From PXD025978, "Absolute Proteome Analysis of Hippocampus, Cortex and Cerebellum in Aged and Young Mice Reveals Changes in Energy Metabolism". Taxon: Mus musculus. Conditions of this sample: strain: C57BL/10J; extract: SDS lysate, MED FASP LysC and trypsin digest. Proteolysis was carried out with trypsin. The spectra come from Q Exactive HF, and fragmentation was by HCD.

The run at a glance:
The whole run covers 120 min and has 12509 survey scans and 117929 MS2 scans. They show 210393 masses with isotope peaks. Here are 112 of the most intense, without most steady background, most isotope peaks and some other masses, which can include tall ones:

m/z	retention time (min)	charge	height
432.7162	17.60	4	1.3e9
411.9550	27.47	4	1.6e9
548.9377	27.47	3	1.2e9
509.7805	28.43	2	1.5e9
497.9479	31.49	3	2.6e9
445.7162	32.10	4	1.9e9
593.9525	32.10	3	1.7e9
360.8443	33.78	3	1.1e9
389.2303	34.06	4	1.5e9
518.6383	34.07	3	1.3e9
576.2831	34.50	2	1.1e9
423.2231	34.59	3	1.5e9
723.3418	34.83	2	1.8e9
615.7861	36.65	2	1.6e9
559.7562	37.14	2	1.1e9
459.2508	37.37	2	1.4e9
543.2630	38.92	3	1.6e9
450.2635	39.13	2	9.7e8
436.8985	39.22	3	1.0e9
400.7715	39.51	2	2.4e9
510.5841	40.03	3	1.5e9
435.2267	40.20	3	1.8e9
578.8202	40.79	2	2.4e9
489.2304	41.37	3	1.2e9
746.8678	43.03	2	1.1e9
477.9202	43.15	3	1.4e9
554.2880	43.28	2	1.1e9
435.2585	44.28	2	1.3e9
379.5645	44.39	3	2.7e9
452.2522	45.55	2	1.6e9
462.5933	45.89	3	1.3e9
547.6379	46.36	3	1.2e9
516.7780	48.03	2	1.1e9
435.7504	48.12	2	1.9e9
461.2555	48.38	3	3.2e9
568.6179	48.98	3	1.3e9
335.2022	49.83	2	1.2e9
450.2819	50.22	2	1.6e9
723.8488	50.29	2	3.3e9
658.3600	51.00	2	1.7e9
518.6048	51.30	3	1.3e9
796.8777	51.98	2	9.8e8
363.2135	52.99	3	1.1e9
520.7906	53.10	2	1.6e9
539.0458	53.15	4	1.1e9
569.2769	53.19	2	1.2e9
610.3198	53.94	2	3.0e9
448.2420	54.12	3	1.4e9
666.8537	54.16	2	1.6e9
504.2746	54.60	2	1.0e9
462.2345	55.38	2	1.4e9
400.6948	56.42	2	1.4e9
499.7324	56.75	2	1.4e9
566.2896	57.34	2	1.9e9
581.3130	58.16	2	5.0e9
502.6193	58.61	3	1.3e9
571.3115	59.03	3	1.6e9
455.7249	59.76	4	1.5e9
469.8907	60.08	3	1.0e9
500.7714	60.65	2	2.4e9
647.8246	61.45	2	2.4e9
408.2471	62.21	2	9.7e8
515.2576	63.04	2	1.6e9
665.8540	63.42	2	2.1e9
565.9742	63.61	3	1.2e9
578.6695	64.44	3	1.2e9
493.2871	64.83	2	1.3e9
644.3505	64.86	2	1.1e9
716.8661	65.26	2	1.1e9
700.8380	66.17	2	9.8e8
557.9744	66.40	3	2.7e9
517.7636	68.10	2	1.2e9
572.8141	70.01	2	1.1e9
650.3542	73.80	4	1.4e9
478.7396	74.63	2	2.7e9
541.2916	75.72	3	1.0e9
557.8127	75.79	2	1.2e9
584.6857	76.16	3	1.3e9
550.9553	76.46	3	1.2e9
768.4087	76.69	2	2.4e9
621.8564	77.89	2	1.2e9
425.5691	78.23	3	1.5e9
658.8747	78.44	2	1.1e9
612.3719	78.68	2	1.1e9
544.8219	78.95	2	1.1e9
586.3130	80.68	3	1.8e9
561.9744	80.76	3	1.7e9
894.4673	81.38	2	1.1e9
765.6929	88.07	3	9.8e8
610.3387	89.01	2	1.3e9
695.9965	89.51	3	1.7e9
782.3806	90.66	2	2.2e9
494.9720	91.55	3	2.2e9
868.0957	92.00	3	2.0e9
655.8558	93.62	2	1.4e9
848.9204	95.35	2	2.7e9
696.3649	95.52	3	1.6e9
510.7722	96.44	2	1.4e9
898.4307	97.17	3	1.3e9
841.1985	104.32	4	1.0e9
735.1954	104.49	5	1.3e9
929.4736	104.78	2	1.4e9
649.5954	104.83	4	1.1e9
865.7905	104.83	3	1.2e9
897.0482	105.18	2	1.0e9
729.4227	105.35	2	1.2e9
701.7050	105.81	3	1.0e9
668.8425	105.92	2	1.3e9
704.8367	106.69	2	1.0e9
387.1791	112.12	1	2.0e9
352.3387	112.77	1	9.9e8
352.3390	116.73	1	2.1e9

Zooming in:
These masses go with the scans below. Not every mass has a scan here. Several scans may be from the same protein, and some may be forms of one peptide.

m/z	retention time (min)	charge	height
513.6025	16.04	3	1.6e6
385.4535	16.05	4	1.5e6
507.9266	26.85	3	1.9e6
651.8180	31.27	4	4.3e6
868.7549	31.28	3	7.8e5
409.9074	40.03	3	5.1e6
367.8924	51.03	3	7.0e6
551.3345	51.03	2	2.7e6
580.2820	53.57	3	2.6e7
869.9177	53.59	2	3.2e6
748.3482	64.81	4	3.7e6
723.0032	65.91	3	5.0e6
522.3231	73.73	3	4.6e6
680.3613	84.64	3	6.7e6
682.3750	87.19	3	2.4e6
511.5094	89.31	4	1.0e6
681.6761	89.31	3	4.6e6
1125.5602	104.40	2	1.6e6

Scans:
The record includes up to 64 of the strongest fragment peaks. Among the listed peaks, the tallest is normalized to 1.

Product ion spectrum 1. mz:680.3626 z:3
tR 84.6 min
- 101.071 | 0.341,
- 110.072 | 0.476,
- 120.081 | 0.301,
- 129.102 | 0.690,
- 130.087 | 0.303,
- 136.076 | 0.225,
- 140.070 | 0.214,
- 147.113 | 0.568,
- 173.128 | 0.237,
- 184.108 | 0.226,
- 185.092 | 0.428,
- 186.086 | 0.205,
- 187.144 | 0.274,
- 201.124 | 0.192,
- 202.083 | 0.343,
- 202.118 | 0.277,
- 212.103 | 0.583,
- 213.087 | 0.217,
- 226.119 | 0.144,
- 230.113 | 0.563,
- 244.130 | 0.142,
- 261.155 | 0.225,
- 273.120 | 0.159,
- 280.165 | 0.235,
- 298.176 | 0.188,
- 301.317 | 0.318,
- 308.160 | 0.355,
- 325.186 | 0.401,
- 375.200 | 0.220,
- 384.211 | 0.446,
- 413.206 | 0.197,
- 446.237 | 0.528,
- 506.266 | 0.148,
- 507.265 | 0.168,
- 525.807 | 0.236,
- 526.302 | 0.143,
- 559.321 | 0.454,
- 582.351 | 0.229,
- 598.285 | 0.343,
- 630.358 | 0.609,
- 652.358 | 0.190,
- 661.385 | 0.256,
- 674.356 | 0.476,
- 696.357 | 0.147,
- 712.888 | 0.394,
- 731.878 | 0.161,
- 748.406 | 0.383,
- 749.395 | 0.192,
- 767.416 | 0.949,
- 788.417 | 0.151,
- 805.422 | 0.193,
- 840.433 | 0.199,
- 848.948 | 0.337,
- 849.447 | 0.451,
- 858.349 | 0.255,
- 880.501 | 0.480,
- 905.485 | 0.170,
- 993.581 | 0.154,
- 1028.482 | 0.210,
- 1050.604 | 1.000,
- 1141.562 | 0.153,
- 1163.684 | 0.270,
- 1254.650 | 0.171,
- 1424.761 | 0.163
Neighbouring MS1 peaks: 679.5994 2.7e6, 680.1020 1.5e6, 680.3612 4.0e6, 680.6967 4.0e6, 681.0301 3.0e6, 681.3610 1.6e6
Ions assigned:
1050.60  y10
767.42  y7
129.10  y1-18
630.36  y6
212.10  b2-18
147.11  y1
230.11  b2
446.24  y4
880.50  y8
674.36  parent-18^3
110.07  imm(H)
559.32  y5
849.45  y17^2 13C
384.21  y7^2
325.19  b3-18
712.89  y14^2
748.41  y15^2
202.08  int SN
598.29  b6-17
101.07  a1
848.95  y17^2
130.09  y1-17
202.12  a2
1163.68  y11
661.39  y13^2
173.13  int IS-28
525.81  y10^2
280.17  y5^2
582.35  y11^2
261.16  y2
375.20  y3
213.09  b2-17
1028.48  b11-18
186.09  int NA
840.43  y17-17^2
413.21  b4-17
805.42  y16^2
201.12  int IS
1254.65  b13-18
905.49  y18^2
1424.76  y14
731.88  b15-18^2
273.12  int SNA
993.58  y9
1141.56  b12-18
788.42  b16-18^2
696.36  b14-18^2
244.13  y2-17
First choice: QTISNACGTIGLIHAIANNK (99%)

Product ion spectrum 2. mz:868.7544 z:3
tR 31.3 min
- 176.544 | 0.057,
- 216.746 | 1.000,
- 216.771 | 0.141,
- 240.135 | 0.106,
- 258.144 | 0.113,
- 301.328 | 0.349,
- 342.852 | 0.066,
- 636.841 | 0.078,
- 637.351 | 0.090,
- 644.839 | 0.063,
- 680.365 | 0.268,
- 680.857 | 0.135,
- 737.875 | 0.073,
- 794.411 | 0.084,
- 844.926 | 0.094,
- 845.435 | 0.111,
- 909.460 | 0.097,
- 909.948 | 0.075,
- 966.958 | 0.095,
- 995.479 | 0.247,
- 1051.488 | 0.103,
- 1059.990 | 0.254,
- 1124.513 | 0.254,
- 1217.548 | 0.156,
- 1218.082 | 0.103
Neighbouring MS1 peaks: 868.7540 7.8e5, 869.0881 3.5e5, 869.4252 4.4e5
Ions assigned:
680.37  y13^2
1124.51  y21^2
1059.99  y20^2
995.48  y19^2
258.14  b3
845.44  y16^2 13C
240.14  b3-18
1051.49  y20-17^2
909.46  y17^2
966.96  y18^2
844.93  y16^2
794.41  y15^2
636.84  y12^2
737.88  y14^2
First choice: VASVEEGDETLDSPGSQSRGTARQK (90%)

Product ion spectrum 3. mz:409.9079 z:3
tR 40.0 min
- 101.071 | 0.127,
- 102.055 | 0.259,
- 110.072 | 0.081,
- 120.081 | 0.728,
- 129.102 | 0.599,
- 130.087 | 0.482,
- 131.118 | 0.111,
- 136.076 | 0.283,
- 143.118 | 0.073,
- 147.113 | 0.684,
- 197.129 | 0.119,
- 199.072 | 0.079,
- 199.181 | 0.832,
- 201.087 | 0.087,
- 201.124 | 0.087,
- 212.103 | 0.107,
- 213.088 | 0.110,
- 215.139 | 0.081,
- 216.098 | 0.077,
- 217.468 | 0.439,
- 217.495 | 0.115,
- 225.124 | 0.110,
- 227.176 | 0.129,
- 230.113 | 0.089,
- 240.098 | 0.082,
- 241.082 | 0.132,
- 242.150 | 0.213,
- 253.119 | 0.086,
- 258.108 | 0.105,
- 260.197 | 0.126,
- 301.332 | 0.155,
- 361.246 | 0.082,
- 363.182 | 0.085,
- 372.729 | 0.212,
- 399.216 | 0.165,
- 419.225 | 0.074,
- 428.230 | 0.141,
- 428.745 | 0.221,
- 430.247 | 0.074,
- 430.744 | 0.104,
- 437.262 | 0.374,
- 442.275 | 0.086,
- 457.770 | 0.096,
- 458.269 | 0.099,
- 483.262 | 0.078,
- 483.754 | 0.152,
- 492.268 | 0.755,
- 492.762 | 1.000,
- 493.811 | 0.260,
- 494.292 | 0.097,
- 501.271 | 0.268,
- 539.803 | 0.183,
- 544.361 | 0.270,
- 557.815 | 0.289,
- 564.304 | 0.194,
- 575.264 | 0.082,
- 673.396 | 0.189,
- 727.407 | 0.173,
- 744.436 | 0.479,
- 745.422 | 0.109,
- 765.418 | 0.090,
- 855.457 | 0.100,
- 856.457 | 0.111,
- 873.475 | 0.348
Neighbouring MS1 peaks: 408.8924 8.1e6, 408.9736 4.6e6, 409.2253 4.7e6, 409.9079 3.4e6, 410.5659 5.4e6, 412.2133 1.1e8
Ions assigned:
492.76  y8-17^2
199.18  a2
492.27  y8-18^2
147.11  y1
129.10  y1-18
130.09  y1-17
744.44  y6
873.48  y7
557.82  y9^2
544.36  y4
501.27  y8^2
102.06  imm(E)
242.15  int LQ
673.40  y5
727.41  y6-17
227.18  b2
101.07  imm(Q)
260.20  y2
856.46  y7-17
258.11  int QE
855.46  y7-18
230.11  int QE-28
201.09  int EA
240.10  int QE-18
First choice: LLQEAEQRLK (99%)

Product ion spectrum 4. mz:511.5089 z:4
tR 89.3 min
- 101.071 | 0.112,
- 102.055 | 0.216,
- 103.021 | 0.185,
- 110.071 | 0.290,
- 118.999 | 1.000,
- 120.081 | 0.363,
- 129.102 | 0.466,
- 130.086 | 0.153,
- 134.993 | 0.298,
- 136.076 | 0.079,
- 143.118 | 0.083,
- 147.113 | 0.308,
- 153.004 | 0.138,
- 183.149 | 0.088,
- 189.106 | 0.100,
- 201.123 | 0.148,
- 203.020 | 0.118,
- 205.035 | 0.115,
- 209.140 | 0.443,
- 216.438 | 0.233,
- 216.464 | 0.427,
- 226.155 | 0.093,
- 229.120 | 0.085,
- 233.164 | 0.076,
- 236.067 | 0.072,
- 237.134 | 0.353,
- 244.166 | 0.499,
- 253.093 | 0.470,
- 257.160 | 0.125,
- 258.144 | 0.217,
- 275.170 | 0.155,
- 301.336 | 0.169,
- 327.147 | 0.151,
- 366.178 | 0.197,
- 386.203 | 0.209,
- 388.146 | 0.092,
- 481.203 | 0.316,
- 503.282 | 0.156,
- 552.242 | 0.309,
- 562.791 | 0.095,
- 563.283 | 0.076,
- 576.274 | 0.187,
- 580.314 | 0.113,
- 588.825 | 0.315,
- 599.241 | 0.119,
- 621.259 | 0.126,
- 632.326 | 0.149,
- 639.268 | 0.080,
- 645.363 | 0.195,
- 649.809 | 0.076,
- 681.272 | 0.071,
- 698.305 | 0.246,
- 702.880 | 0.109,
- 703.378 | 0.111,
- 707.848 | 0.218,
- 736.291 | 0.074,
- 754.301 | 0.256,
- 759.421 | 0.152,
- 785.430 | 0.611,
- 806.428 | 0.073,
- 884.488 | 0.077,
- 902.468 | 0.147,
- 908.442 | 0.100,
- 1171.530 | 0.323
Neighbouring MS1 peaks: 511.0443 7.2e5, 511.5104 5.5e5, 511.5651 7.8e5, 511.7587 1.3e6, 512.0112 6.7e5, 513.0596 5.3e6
Ions assigned:
253.09  b2
129.10  y1-18
120.08  imm(F)
481.20  b4
588.83  y9^2
552.24  b5
147.11  y1
110.07  imm(H)
754.30  b7
258.14  y2-17
102.06  imm(E)
386.20  y3-18
366.18  b3
645.36  y10^2
576.27  b10^2
503.28  y4
275.17  y2
130.09  y1-17
632.33  y5
621.26  b6-18
257.16  y2-18
580.31  y9-17^2
101.07  imm(Q)
703.38  y11^2 13C
702.88  y11^2
639.27  b6
649.81  b11^2
736.29  b7-18
First choice: DHLDASDLQRFLEVEQK (99%)

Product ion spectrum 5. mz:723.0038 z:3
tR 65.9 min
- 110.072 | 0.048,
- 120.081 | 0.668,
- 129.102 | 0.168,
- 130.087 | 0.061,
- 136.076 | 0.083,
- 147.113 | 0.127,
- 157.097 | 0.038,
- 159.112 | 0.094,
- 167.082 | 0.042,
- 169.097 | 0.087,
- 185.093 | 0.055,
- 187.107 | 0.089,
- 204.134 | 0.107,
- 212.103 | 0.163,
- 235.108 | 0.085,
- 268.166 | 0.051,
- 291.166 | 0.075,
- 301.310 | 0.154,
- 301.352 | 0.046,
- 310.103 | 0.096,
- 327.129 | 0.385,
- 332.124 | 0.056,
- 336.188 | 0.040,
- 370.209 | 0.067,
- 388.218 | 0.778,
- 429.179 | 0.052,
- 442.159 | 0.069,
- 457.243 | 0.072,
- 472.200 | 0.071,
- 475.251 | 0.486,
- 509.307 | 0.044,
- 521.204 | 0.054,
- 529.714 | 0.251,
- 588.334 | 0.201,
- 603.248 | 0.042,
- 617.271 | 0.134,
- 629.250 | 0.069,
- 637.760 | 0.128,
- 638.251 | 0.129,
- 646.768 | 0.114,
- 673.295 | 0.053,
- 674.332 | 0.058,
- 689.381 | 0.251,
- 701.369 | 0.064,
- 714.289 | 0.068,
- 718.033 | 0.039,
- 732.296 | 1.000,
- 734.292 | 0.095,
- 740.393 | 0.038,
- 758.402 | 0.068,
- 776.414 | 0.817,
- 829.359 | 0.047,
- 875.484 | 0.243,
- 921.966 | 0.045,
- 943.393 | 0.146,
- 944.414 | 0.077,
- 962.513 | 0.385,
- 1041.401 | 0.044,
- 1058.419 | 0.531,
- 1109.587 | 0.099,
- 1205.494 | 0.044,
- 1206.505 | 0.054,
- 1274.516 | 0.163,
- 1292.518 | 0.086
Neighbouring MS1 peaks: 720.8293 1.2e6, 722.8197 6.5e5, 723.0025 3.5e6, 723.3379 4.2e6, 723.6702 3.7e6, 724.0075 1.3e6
Ions assigned:
732.30  b6
776.41  y8
388.22  y4
120.08  imm(F)
1058.42  b9
475.25  y5
962.51  y10
327.13  int DPN
689.38  y7
529.71  b9^2
875.48  y9
588.33  y6
129.10  y1-18
212.10  int PN
1274.52  b11-18
943.39  b8
617.27  b5
638.25  b11-17^2
637.76  b11-18^2
147.11  y1
646.77  b11^2
204.13  y2
1109.59  y11
187.11  y2-17
1292.52  b11
235.11  int FS
291.17  y3
457.24  y5-18
472.20  b8^2
442.16  int DPND
714.29  b6-18
758.40  y8-18
370.21  y4-18
130.09  y1-17
185.09  int SP
1206.51  b10 13C
521.20  b9-17^2
1205.49  b10
1041.40  b9-17
603.25  b10^2
167.08  int SP-18
336.19  y7-18^2
157.10  int SP-28
First choice: IRDCEDPNDFSVSTLSPSGK (99%)

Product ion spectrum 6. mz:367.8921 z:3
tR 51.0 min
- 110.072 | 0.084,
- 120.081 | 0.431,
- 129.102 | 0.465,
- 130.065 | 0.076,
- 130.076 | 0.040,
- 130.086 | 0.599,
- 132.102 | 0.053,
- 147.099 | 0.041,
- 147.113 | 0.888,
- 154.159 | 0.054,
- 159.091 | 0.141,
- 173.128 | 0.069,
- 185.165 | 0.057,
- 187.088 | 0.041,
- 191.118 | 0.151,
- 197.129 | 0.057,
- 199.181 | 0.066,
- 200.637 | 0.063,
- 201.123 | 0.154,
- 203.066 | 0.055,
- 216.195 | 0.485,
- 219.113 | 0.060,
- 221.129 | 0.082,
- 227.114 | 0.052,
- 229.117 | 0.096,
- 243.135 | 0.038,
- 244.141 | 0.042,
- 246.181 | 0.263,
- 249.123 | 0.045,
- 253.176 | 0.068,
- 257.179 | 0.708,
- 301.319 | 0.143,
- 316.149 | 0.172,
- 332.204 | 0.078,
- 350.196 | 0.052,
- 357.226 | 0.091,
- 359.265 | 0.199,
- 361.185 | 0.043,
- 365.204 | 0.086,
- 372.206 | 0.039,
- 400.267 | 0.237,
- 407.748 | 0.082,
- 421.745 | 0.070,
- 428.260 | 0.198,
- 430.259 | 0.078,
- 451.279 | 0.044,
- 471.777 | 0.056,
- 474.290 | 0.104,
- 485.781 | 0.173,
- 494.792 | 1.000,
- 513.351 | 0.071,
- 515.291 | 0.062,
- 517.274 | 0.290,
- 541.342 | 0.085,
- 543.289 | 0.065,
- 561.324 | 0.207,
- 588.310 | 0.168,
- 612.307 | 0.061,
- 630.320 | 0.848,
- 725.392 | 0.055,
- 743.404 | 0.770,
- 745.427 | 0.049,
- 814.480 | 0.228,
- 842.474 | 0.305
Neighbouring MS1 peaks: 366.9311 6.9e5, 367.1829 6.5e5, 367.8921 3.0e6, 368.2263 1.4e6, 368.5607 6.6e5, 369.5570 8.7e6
Ions assigned:
494.79  y9^2
147.11  y1
743.40  b7
130.09  y1-17
129.10  y1-18
246.18  y2
400.27  a4
561.32  y5
359.27  y3
428.26  b4
316.15  int LSD
201.12  b2
474.29  y4
229.12  int DL
357.23  b3
541.34  b5
513.35  a5
173.13  a2
203.07  int SD
725.39  b7-18
451.28  y8^2
244.14  int SR
372.21  b7^2
First choice: LSRALSDLVK (99%)

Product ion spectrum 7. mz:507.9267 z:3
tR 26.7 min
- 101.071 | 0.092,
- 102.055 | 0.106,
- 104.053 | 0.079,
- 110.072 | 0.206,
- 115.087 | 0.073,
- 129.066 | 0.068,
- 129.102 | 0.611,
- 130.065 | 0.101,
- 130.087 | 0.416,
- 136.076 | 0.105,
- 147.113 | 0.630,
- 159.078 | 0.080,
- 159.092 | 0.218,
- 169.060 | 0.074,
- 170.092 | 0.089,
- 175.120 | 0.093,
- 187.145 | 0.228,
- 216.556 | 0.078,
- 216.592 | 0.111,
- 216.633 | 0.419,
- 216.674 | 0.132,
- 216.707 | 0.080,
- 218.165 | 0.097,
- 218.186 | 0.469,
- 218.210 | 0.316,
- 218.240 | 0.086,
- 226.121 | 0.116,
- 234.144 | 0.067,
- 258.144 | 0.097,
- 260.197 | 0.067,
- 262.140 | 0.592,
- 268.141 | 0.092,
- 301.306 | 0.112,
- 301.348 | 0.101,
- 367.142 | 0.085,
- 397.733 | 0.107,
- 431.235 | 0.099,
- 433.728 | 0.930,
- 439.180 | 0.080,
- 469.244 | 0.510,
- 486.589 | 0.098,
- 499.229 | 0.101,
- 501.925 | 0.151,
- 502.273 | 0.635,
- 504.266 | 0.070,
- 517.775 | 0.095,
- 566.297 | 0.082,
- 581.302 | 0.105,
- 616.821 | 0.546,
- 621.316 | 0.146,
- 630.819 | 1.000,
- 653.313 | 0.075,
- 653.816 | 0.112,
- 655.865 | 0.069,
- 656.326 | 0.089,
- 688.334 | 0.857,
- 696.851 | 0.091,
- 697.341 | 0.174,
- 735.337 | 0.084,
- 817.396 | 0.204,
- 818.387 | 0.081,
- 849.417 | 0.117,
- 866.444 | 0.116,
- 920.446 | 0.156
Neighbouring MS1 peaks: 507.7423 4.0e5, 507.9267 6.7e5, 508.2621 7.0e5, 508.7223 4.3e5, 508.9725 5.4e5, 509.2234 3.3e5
Ions assigned:
630.82  b11^2
433.73  b7^2
688.33  b12^2
147.11  y1
129.10  y1-18
262.14  y2
469.24  b8^2
130.09  y1-17
501.93  parent-18^3
849.42  b7-17
866.44  b7
102.06  imm(E)
517.78  b9^2
101.07  imm(Q)
268.14  b2
656.33  y6
566.30  b10^2
439.18  int PPED
First choice: (pyro)-QRVVREDAPPEDK (99%)

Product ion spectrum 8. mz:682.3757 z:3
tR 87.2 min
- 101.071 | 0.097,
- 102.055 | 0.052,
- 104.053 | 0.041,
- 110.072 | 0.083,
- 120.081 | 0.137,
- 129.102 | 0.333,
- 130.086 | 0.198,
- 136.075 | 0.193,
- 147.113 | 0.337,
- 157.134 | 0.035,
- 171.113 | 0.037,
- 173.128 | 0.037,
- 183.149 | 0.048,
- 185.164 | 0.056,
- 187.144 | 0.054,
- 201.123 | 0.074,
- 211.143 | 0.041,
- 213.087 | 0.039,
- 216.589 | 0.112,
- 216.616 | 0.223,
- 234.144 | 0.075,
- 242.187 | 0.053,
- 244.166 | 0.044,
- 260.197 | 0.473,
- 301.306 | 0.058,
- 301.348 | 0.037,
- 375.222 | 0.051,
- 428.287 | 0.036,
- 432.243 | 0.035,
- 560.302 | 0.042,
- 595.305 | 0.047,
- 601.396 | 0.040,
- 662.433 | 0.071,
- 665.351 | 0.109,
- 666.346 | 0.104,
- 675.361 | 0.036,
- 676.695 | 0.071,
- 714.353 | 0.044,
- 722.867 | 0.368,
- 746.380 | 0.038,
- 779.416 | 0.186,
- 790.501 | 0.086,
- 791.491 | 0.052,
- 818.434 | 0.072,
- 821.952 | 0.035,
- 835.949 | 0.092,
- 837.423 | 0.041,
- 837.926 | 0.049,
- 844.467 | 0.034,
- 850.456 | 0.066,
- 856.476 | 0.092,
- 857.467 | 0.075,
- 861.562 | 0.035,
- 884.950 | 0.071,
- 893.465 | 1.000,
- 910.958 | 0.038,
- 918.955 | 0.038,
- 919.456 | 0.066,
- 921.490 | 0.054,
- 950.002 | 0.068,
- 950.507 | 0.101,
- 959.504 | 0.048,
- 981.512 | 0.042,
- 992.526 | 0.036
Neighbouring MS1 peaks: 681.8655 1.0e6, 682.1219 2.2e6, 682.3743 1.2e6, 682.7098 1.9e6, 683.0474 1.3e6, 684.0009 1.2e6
Ions assigned:
893.47  b15^2
260.20  y2
722.87  b12^2
147.11  y1
129.10  y1-18
130.09  y1-17
136.08  imm(Y)
779.42  b13^2
665.35  b11^2
950.51  b16^2 13C
101.07  imm(Q)
835.95  b14^2
884.95  b15-17^2
676.70  parent-17^3
950.00  b16^2
242.19  y2-18
375.22  y3
714.35  b12-17^2
601.40  y5
746.38  b6
675.36  b5
First choice: NRLYQAIQRADDILDLK (99%)

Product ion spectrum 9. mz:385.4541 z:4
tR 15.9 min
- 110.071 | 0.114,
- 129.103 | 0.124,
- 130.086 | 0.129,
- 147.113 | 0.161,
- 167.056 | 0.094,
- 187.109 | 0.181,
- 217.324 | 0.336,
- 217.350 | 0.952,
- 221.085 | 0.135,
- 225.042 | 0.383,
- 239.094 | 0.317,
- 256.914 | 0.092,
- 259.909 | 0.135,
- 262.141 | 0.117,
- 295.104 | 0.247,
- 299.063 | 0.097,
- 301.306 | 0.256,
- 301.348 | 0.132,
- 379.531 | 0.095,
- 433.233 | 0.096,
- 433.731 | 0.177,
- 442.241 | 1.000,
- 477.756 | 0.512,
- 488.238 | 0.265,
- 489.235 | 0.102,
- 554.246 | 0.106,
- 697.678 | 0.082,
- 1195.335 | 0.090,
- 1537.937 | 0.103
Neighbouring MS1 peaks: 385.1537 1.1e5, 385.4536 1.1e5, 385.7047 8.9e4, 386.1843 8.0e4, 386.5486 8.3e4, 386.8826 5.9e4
Compared with scan 7, this peptide measures about 17.03 Da heavier. The peaks in common include that scan's y1 and y2. Shifted by that mass, divided by the ion's charge: that scan's b7^2 to 442.24, b8^2 to 477.76.
Ions assigned:
442.24  b7^2
477.76  b8^2
488.24  y4
433.73  b7-17^2
147.11  y1
130.09  y1-17
129.10  y1-18
262.14  y2
433.23  b7-18^2
First choice: QRVVREDAPPEDK (90%)

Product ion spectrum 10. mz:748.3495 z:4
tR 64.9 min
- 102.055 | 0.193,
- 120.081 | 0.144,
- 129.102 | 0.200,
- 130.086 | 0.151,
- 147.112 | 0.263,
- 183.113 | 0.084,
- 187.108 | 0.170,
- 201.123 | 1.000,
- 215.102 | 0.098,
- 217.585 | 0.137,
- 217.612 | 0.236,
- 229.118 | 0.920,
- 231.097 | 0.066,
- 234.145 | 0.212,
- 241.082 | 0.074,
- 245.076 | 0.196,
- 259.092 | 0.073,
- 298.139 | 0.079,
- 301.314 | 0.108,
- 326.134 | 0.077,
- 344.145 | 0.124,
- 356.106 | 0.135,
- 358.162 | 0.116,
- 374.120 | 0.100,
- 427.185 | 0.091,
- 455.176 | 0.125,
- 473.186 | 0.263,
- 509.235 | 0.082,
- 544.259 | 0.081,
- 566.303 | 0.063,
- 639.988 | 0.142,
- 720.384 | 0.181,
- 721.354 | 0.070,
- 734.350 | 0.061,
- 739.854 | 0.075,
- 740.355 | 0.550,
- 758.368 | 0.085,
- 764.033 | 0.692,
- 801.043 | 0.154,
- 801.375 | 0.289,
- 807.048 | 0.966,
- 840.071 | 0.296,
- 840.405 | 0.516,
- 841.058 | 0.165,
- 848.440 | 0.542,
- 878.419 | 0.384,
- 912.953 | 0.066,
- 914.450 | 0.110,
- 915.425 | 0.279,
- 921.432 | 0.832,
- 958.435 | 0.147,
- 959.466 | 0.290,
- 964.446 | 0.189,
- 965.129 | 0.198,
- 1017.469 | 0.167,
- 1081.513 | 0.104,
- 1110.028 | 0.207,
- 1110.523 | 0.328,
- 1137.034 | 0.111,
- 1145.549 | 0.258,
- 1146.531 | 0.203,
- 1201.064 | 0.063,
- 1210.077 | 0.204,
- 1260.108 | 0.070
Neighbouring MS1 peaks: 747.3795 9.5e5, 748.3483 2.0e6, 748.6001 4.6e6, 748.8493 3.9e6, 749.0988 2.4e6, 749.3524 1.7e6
Ions assigned:
201.12  a2
807.05  y22^3
229.12  b2
921.43  y25^3
764.03  y21^3
740.36  y20^3
840.41  y23^3 13C
878.42  y24^3
1110.52  y20^2 13C
840.07  y23^3
959.47  y17^2
473.19  b4
147.11  y1
1145.55  y21^2
234.15  y2
1110.03  y20^2
1210.08  y22^2
129.10  y1-18
245.08  int ED
102.06  imm(E)
964.45  y26^3
187.11  int VS
130.09  y1-17
120.08  imm(F)
639.99  y17^3
356.11  int EED-18
455.18  b4-18
344.15  int EDV
358.16  b3
1137.03  y21-17^2
1081.51  y19^2
374.12  int EED
215.10  int DV
326.13  int EDV-18
241.08  int EE-18
259.09  int EE
721.35  y19^3
231.10  int EE-28
1201.06  y22-18^2
First choice: VEEDVEAGEDSGVSRQNSRLFMSSFSK (90%)

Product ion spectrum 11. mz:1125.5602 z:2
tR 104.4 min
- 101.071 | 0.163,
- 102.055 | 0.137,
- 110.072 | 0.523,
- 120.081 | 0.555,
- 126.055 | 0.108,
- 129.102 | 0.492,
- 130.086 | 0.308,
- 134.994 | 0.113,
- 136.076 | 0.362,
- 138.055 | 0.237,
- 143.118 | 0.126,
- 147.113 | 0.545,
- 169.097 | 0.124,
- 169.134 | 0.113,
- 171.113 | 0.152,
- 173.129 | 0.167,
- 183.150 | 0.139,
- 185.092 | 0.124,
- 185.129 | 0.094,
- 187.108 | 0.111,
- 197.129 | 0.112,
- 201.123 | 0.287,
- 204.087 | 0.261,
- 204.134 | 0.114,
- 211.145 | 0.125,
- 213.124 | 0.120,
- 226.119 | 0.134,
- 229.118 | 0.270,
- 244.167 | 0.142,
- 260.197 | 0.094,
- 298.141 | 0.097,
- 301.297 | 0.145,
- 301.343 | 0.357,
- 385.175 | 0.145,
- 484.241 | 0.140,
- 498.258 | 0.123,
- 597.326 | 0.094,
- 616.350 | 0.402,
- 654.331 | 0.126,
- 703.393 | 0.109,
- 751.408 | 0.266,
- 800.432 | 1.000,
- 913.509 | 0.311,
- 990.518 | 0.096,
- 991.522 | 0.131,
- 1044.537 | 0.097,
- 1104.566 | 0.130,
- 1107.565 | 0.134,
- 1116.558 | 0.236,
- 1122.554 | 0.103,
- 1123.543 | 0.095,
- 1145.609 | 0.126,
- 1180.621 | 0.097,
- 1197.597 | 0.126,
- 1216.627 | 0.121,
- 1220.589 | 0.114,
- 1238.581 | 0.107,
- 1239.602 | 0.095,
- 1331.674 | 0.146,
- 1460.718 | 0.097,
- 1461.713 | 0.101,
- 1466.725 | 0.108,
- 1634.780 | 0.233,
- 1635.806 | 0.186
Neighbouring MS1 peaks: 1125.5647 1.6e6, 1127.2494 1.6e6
Ions assigned:
800.43  y7
147.11  y1
129.10  y1-18
616.35  y5
913.51  y8
130.09  y1-17
201.12  a2
229.12  b2
1116.56  parent-17^2
1634.78  y15
101.07  imm(Q)
1331.67  y12
102.06  imm(E)
654.33  int PSPQML
1145.61  y10
498.26  b5-18
1461.71  y13 13C
1460.72  y13
597.33  b6-18
260.20  y2
First choice: LDLSSVSSEDATMLPSPQMLK with an M+1 precursor (99%)

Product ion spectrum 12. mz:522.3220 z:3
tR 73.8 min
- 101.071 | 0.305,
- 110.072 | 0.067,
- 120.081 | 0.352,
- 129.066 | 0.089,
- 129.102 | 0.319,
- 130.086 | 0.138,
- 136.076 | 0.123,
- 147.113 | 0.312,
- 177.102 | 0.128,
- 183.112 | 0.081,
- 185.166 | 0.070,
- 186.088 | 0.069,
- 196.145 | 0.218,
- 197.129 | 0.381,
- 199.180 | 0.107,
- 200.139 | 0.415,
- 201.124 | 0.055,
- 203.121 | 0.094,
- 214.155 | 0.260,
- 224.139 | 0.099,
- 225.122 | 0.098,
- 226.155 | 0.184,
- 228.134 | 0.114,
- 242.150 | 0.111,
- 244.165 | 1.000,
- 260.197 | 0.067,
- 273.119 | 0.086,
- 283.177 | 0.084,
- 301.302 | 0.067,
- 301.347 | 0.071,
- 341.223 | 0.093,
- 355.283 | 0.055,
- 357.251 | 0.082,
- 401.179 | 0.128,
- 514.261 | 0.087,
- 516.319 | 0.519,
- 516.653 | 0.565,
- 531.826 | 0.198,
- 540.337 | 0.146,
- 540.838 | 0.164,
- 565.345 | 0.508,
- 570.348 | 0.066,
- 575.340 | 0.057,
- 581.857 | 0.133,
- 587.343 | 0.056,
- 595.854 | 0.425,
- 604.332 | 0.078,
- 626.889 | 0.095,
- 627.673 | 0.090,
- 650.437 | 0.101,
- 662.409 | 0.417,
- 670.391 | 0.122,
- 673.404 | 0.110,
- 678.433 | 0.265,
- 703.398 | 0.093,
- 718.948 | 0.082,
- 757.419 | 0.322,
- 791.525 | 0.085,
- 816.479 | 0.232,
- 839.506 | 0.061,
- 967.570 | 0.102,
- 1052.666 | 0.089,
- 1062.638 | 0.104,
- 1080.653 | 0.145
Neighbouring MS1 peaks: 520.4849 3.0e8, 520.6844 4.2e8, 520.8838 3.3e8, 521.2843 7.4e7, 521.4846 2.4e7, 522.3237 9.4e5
Ions assigned:
244.17  y2
516.65  parent-18^3 13C
516.32  parent-18^3
565.35  b5-17
595.85  b11-18^2
662.41  y12^2
757.42  y7
129.10  y1-18
147.11  y1
101.07  a1
678.43  b6-17
214.16  a2
531.83  b10-18^2
226.16  y2-18
1080.65  b10
130.09  y1-17
401.18  int SGQQ
670.39  y6
242.15  b2
1062.64  b10-18
224.14  b2-18
225.12  b2-17
626.89  y11^2
273.12  int SGQ
283.18  b5-17^2
357.25  y3
718.95  y13^2
183.11  int IS-18
186.09  int GQ
570.35  y10^2
201.12  int IS
First choice: QLALRIISGQQLPK (99%)

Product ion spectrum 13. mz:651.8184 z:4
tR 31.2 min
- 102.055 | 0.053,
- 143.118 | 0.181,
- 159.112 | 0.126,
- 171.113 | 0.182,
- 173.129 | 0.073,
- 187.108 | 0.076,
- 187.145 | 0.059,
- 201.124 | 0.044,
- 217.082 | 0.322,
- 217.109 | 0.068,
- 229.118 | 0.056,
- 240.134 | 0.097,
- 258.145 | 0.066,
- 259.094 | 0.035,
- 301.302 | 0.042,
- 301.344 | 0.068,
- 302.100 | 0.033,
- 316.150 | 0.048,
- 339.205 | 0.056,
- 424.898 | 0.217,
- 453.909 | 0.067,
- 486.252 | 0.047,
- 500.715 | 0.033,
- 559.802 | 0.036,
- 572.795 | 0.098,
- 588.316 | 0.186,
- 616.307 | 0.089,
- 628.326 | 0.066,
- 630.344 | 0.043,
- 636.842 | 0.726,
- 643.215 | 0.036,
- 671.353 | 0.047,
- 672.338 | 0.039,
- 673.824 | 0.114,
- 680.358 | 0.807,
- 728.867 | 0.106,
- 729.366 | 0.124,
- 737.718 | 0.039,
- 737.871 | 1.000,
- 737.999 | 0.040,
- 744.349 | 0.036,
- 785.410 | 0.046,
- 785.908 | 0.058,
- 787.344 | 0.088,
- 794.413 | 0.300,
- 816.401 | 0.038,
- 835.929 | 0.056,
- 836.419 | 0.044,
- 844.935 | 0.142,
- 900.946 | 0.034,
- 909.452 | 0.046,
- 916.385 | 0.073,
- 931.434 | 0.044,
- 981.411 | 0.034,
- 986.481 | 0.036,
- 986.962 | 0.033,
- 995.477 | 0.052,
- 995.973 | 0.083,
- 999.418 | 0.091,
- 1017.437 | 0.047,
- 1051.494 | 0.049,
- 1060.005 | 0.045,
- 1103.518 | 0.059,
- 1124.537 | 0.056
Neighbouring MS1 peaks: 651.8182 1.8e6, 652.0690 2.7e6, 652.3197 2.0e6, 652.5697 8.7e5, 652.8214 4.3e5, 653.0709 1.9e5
Same neutral mass as scan 2, at another charge and at about the same time. Recurring here: that scan's y13^2, y14^2, y15^2, y16^2, y17^2, y19^2, y20^2 and y21^2.
Ions assigned:
737.87  y14^2
680.36  y13^2
636.84  y12^2
794.41  y15^2
424.90  y12^3
588.32  y11^2
171.11  b2
143.12  a2
844.94  y16^2
159.11  int SV-28
729.37  y14-17^2
728.87  y14-18^2
240.13  b3-18
999.42  b10-18
787.34  b8
995.97  y19^2 13C
187.11  int SV
916.39  b9
453.91  y13^3
628.33  y12-17^2
258.15  b3
785.91  y15-17^2
229.12  int VE
1124.54  y21^2
339.21  b4-18
835.93  y16-18^2
102.06  imm(E)
995.48  y19^2
1051.49  y20-17^2
316.15  int SVE
1017.44  b10
486.25  b5
671.35  y13-18^2
909.45  y17^2
785.41  y15-18^2
1060.01  y20^2
836.42  y16-17^2
201.12  int VE-28
559.80  y10^2
986.48  y19-18^2
259.09  int EE
900.95  y17-17^2
302.10  int EGD
986.96  y19-17^2
First choice: VASVEEGDETLDSPGSQSRGTARQK (99%)

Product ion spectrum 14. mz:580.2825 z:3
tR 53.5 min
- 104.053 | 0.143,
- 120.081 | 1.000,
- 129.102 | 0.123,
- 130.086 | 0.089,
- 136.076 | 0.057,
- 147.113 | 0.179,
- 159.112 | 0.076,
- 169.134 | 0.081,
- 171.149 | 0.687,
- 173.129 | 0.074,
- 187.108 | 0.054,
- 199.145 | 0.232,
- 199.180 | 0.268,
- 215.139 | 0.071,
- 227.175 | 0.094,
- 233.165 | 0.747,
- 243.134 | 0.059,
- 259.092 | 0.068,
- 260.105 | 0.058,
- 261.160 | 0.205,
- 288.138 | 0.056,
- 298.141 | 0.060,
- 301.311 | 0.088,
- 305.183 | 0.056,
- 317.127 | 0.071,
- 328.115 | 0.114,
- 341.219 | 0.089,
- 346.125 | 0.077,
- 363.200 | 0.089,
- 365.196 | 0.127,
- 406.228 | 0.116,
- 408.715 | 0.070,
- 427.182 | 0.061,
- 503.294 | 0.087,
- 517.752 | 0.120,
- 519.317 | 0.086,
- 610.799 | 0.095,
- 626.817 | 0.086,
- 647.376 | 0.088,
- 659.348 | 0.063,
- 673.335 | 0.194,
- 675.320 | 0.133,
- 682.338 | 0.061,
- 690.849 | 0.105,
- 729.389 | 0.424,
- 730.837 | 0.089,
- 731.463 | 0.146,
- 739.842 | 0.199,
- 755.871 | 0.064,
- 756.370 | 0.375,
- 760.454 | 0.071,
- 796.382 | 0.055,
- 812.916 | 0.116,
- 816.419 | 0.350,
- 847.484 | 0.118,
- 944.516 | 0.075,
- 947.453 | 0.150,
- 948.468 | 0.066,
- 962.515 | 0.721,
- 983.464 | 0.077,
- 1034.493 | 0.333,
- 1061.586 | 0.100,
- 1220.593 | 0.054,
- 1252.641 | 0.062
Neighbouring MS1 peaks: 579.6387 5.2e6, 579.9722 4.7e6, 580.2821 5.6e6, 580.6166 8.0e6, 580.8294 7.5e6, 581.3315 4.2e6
Ions assigned:
120.08  imm(F)
233.17  a2
729.39  y6
816.42  y7
1034.49  y9
261.16  b2
739.84  y13^2
147.11  y1
947.45  y8
104.05  imm(M)
675.32  y12^2
365.20  y6^2
129.10  y1-18
517.75  y9^2
328.12  int EES-18
610.80  y11^2
130.09  y1-17
730.84  y13-18^2
503.29  y4
346.13  int EES
159.11  int SV-28
215.14  int LE-28
408.72  y7^2
259.09  int EE
243.13  int LE
796.38  y14^2
1220.59  y11
187.11  int SV
First choice: FLEESVSMSPEERAK (99%)

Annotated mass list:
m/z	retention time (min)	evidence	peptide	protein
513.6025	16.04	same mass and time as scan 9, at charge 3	QRVVREDAPPEDK	Cds2
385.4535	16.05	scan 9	QRVVREDAPPEDK	Cds2
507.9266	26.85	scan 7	(pyro)-QRVVREDAPPEDK	Cds2
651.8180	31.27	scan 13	VASVEEGDETLDSPGSQSRGTARQK	Plch2
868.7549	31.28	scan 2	VASVEEGDETLDSPGSQSRGTARQK	Plch2
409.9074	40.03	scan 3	LLQEAEQRLK	Cog4
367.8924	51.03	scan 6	LSRALSDLVK	Plch2
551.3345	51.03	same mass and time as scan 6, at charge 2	LSRALSDLVK	Plch2
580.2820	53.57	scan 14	FLEESVSMSPEERAK	Uchl3 (or a close relative)
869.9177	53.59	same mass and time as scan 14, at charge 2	FLEESVSMSPEERAK	Uchl3 (or a close relative)
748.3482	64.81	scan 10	VEEDVEAGEDSGVSRQNSRLFMSSFSK	Plch2
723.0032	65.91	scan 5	IRDCEDPNDFSVSTLSPSGK	Plch2
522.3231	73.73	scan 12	QLALRIISGQQLPK	Plch2
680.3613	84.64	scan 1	QTISNACGTIGLIHAIANNK	Uchl3
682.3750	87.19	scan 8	NRLYQAIQRADDILDLK	Cog4
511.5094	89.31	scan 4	DHLDASDLQRFLEVEQK	Plch2
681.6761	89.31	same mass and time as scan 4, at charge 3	DHLDASDLQRFLEVEQK	Plch2
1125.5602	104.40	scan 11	LDLSSVSSEDATMLPSPQMLK with an M+1 precursor	Plch2

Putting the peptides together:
- Scans 1 and 14: 2 peptides of Ubiquitin carboxyl-terminal hydrolase isozyme L3 (Uchl3, Q9JKB1). These scans cover residues 89-108 and 122-136 of its 230 residues. 1 of the peptides could also come from a close relative.
- Scans 2, 4, 5, 6, 10, 11, 12 and 13: 7 peptides of 1-phosphatidylinositol 4,5-bisphosphate phosphodiesterase eta-2 (Plch2, A2AP18). These scans cover residues 330-346, 517-537, 604-623, 637-663, 674-698, 703-712 and 840-853 of its 1501 residues.
- Scans 3 and 8: 2 peptides of Conserved oligomeric Golgi complex subunit 4 (Cog4, Q8R1U1). These scans cover residues 120-136 and 187-196 of its 785 residues.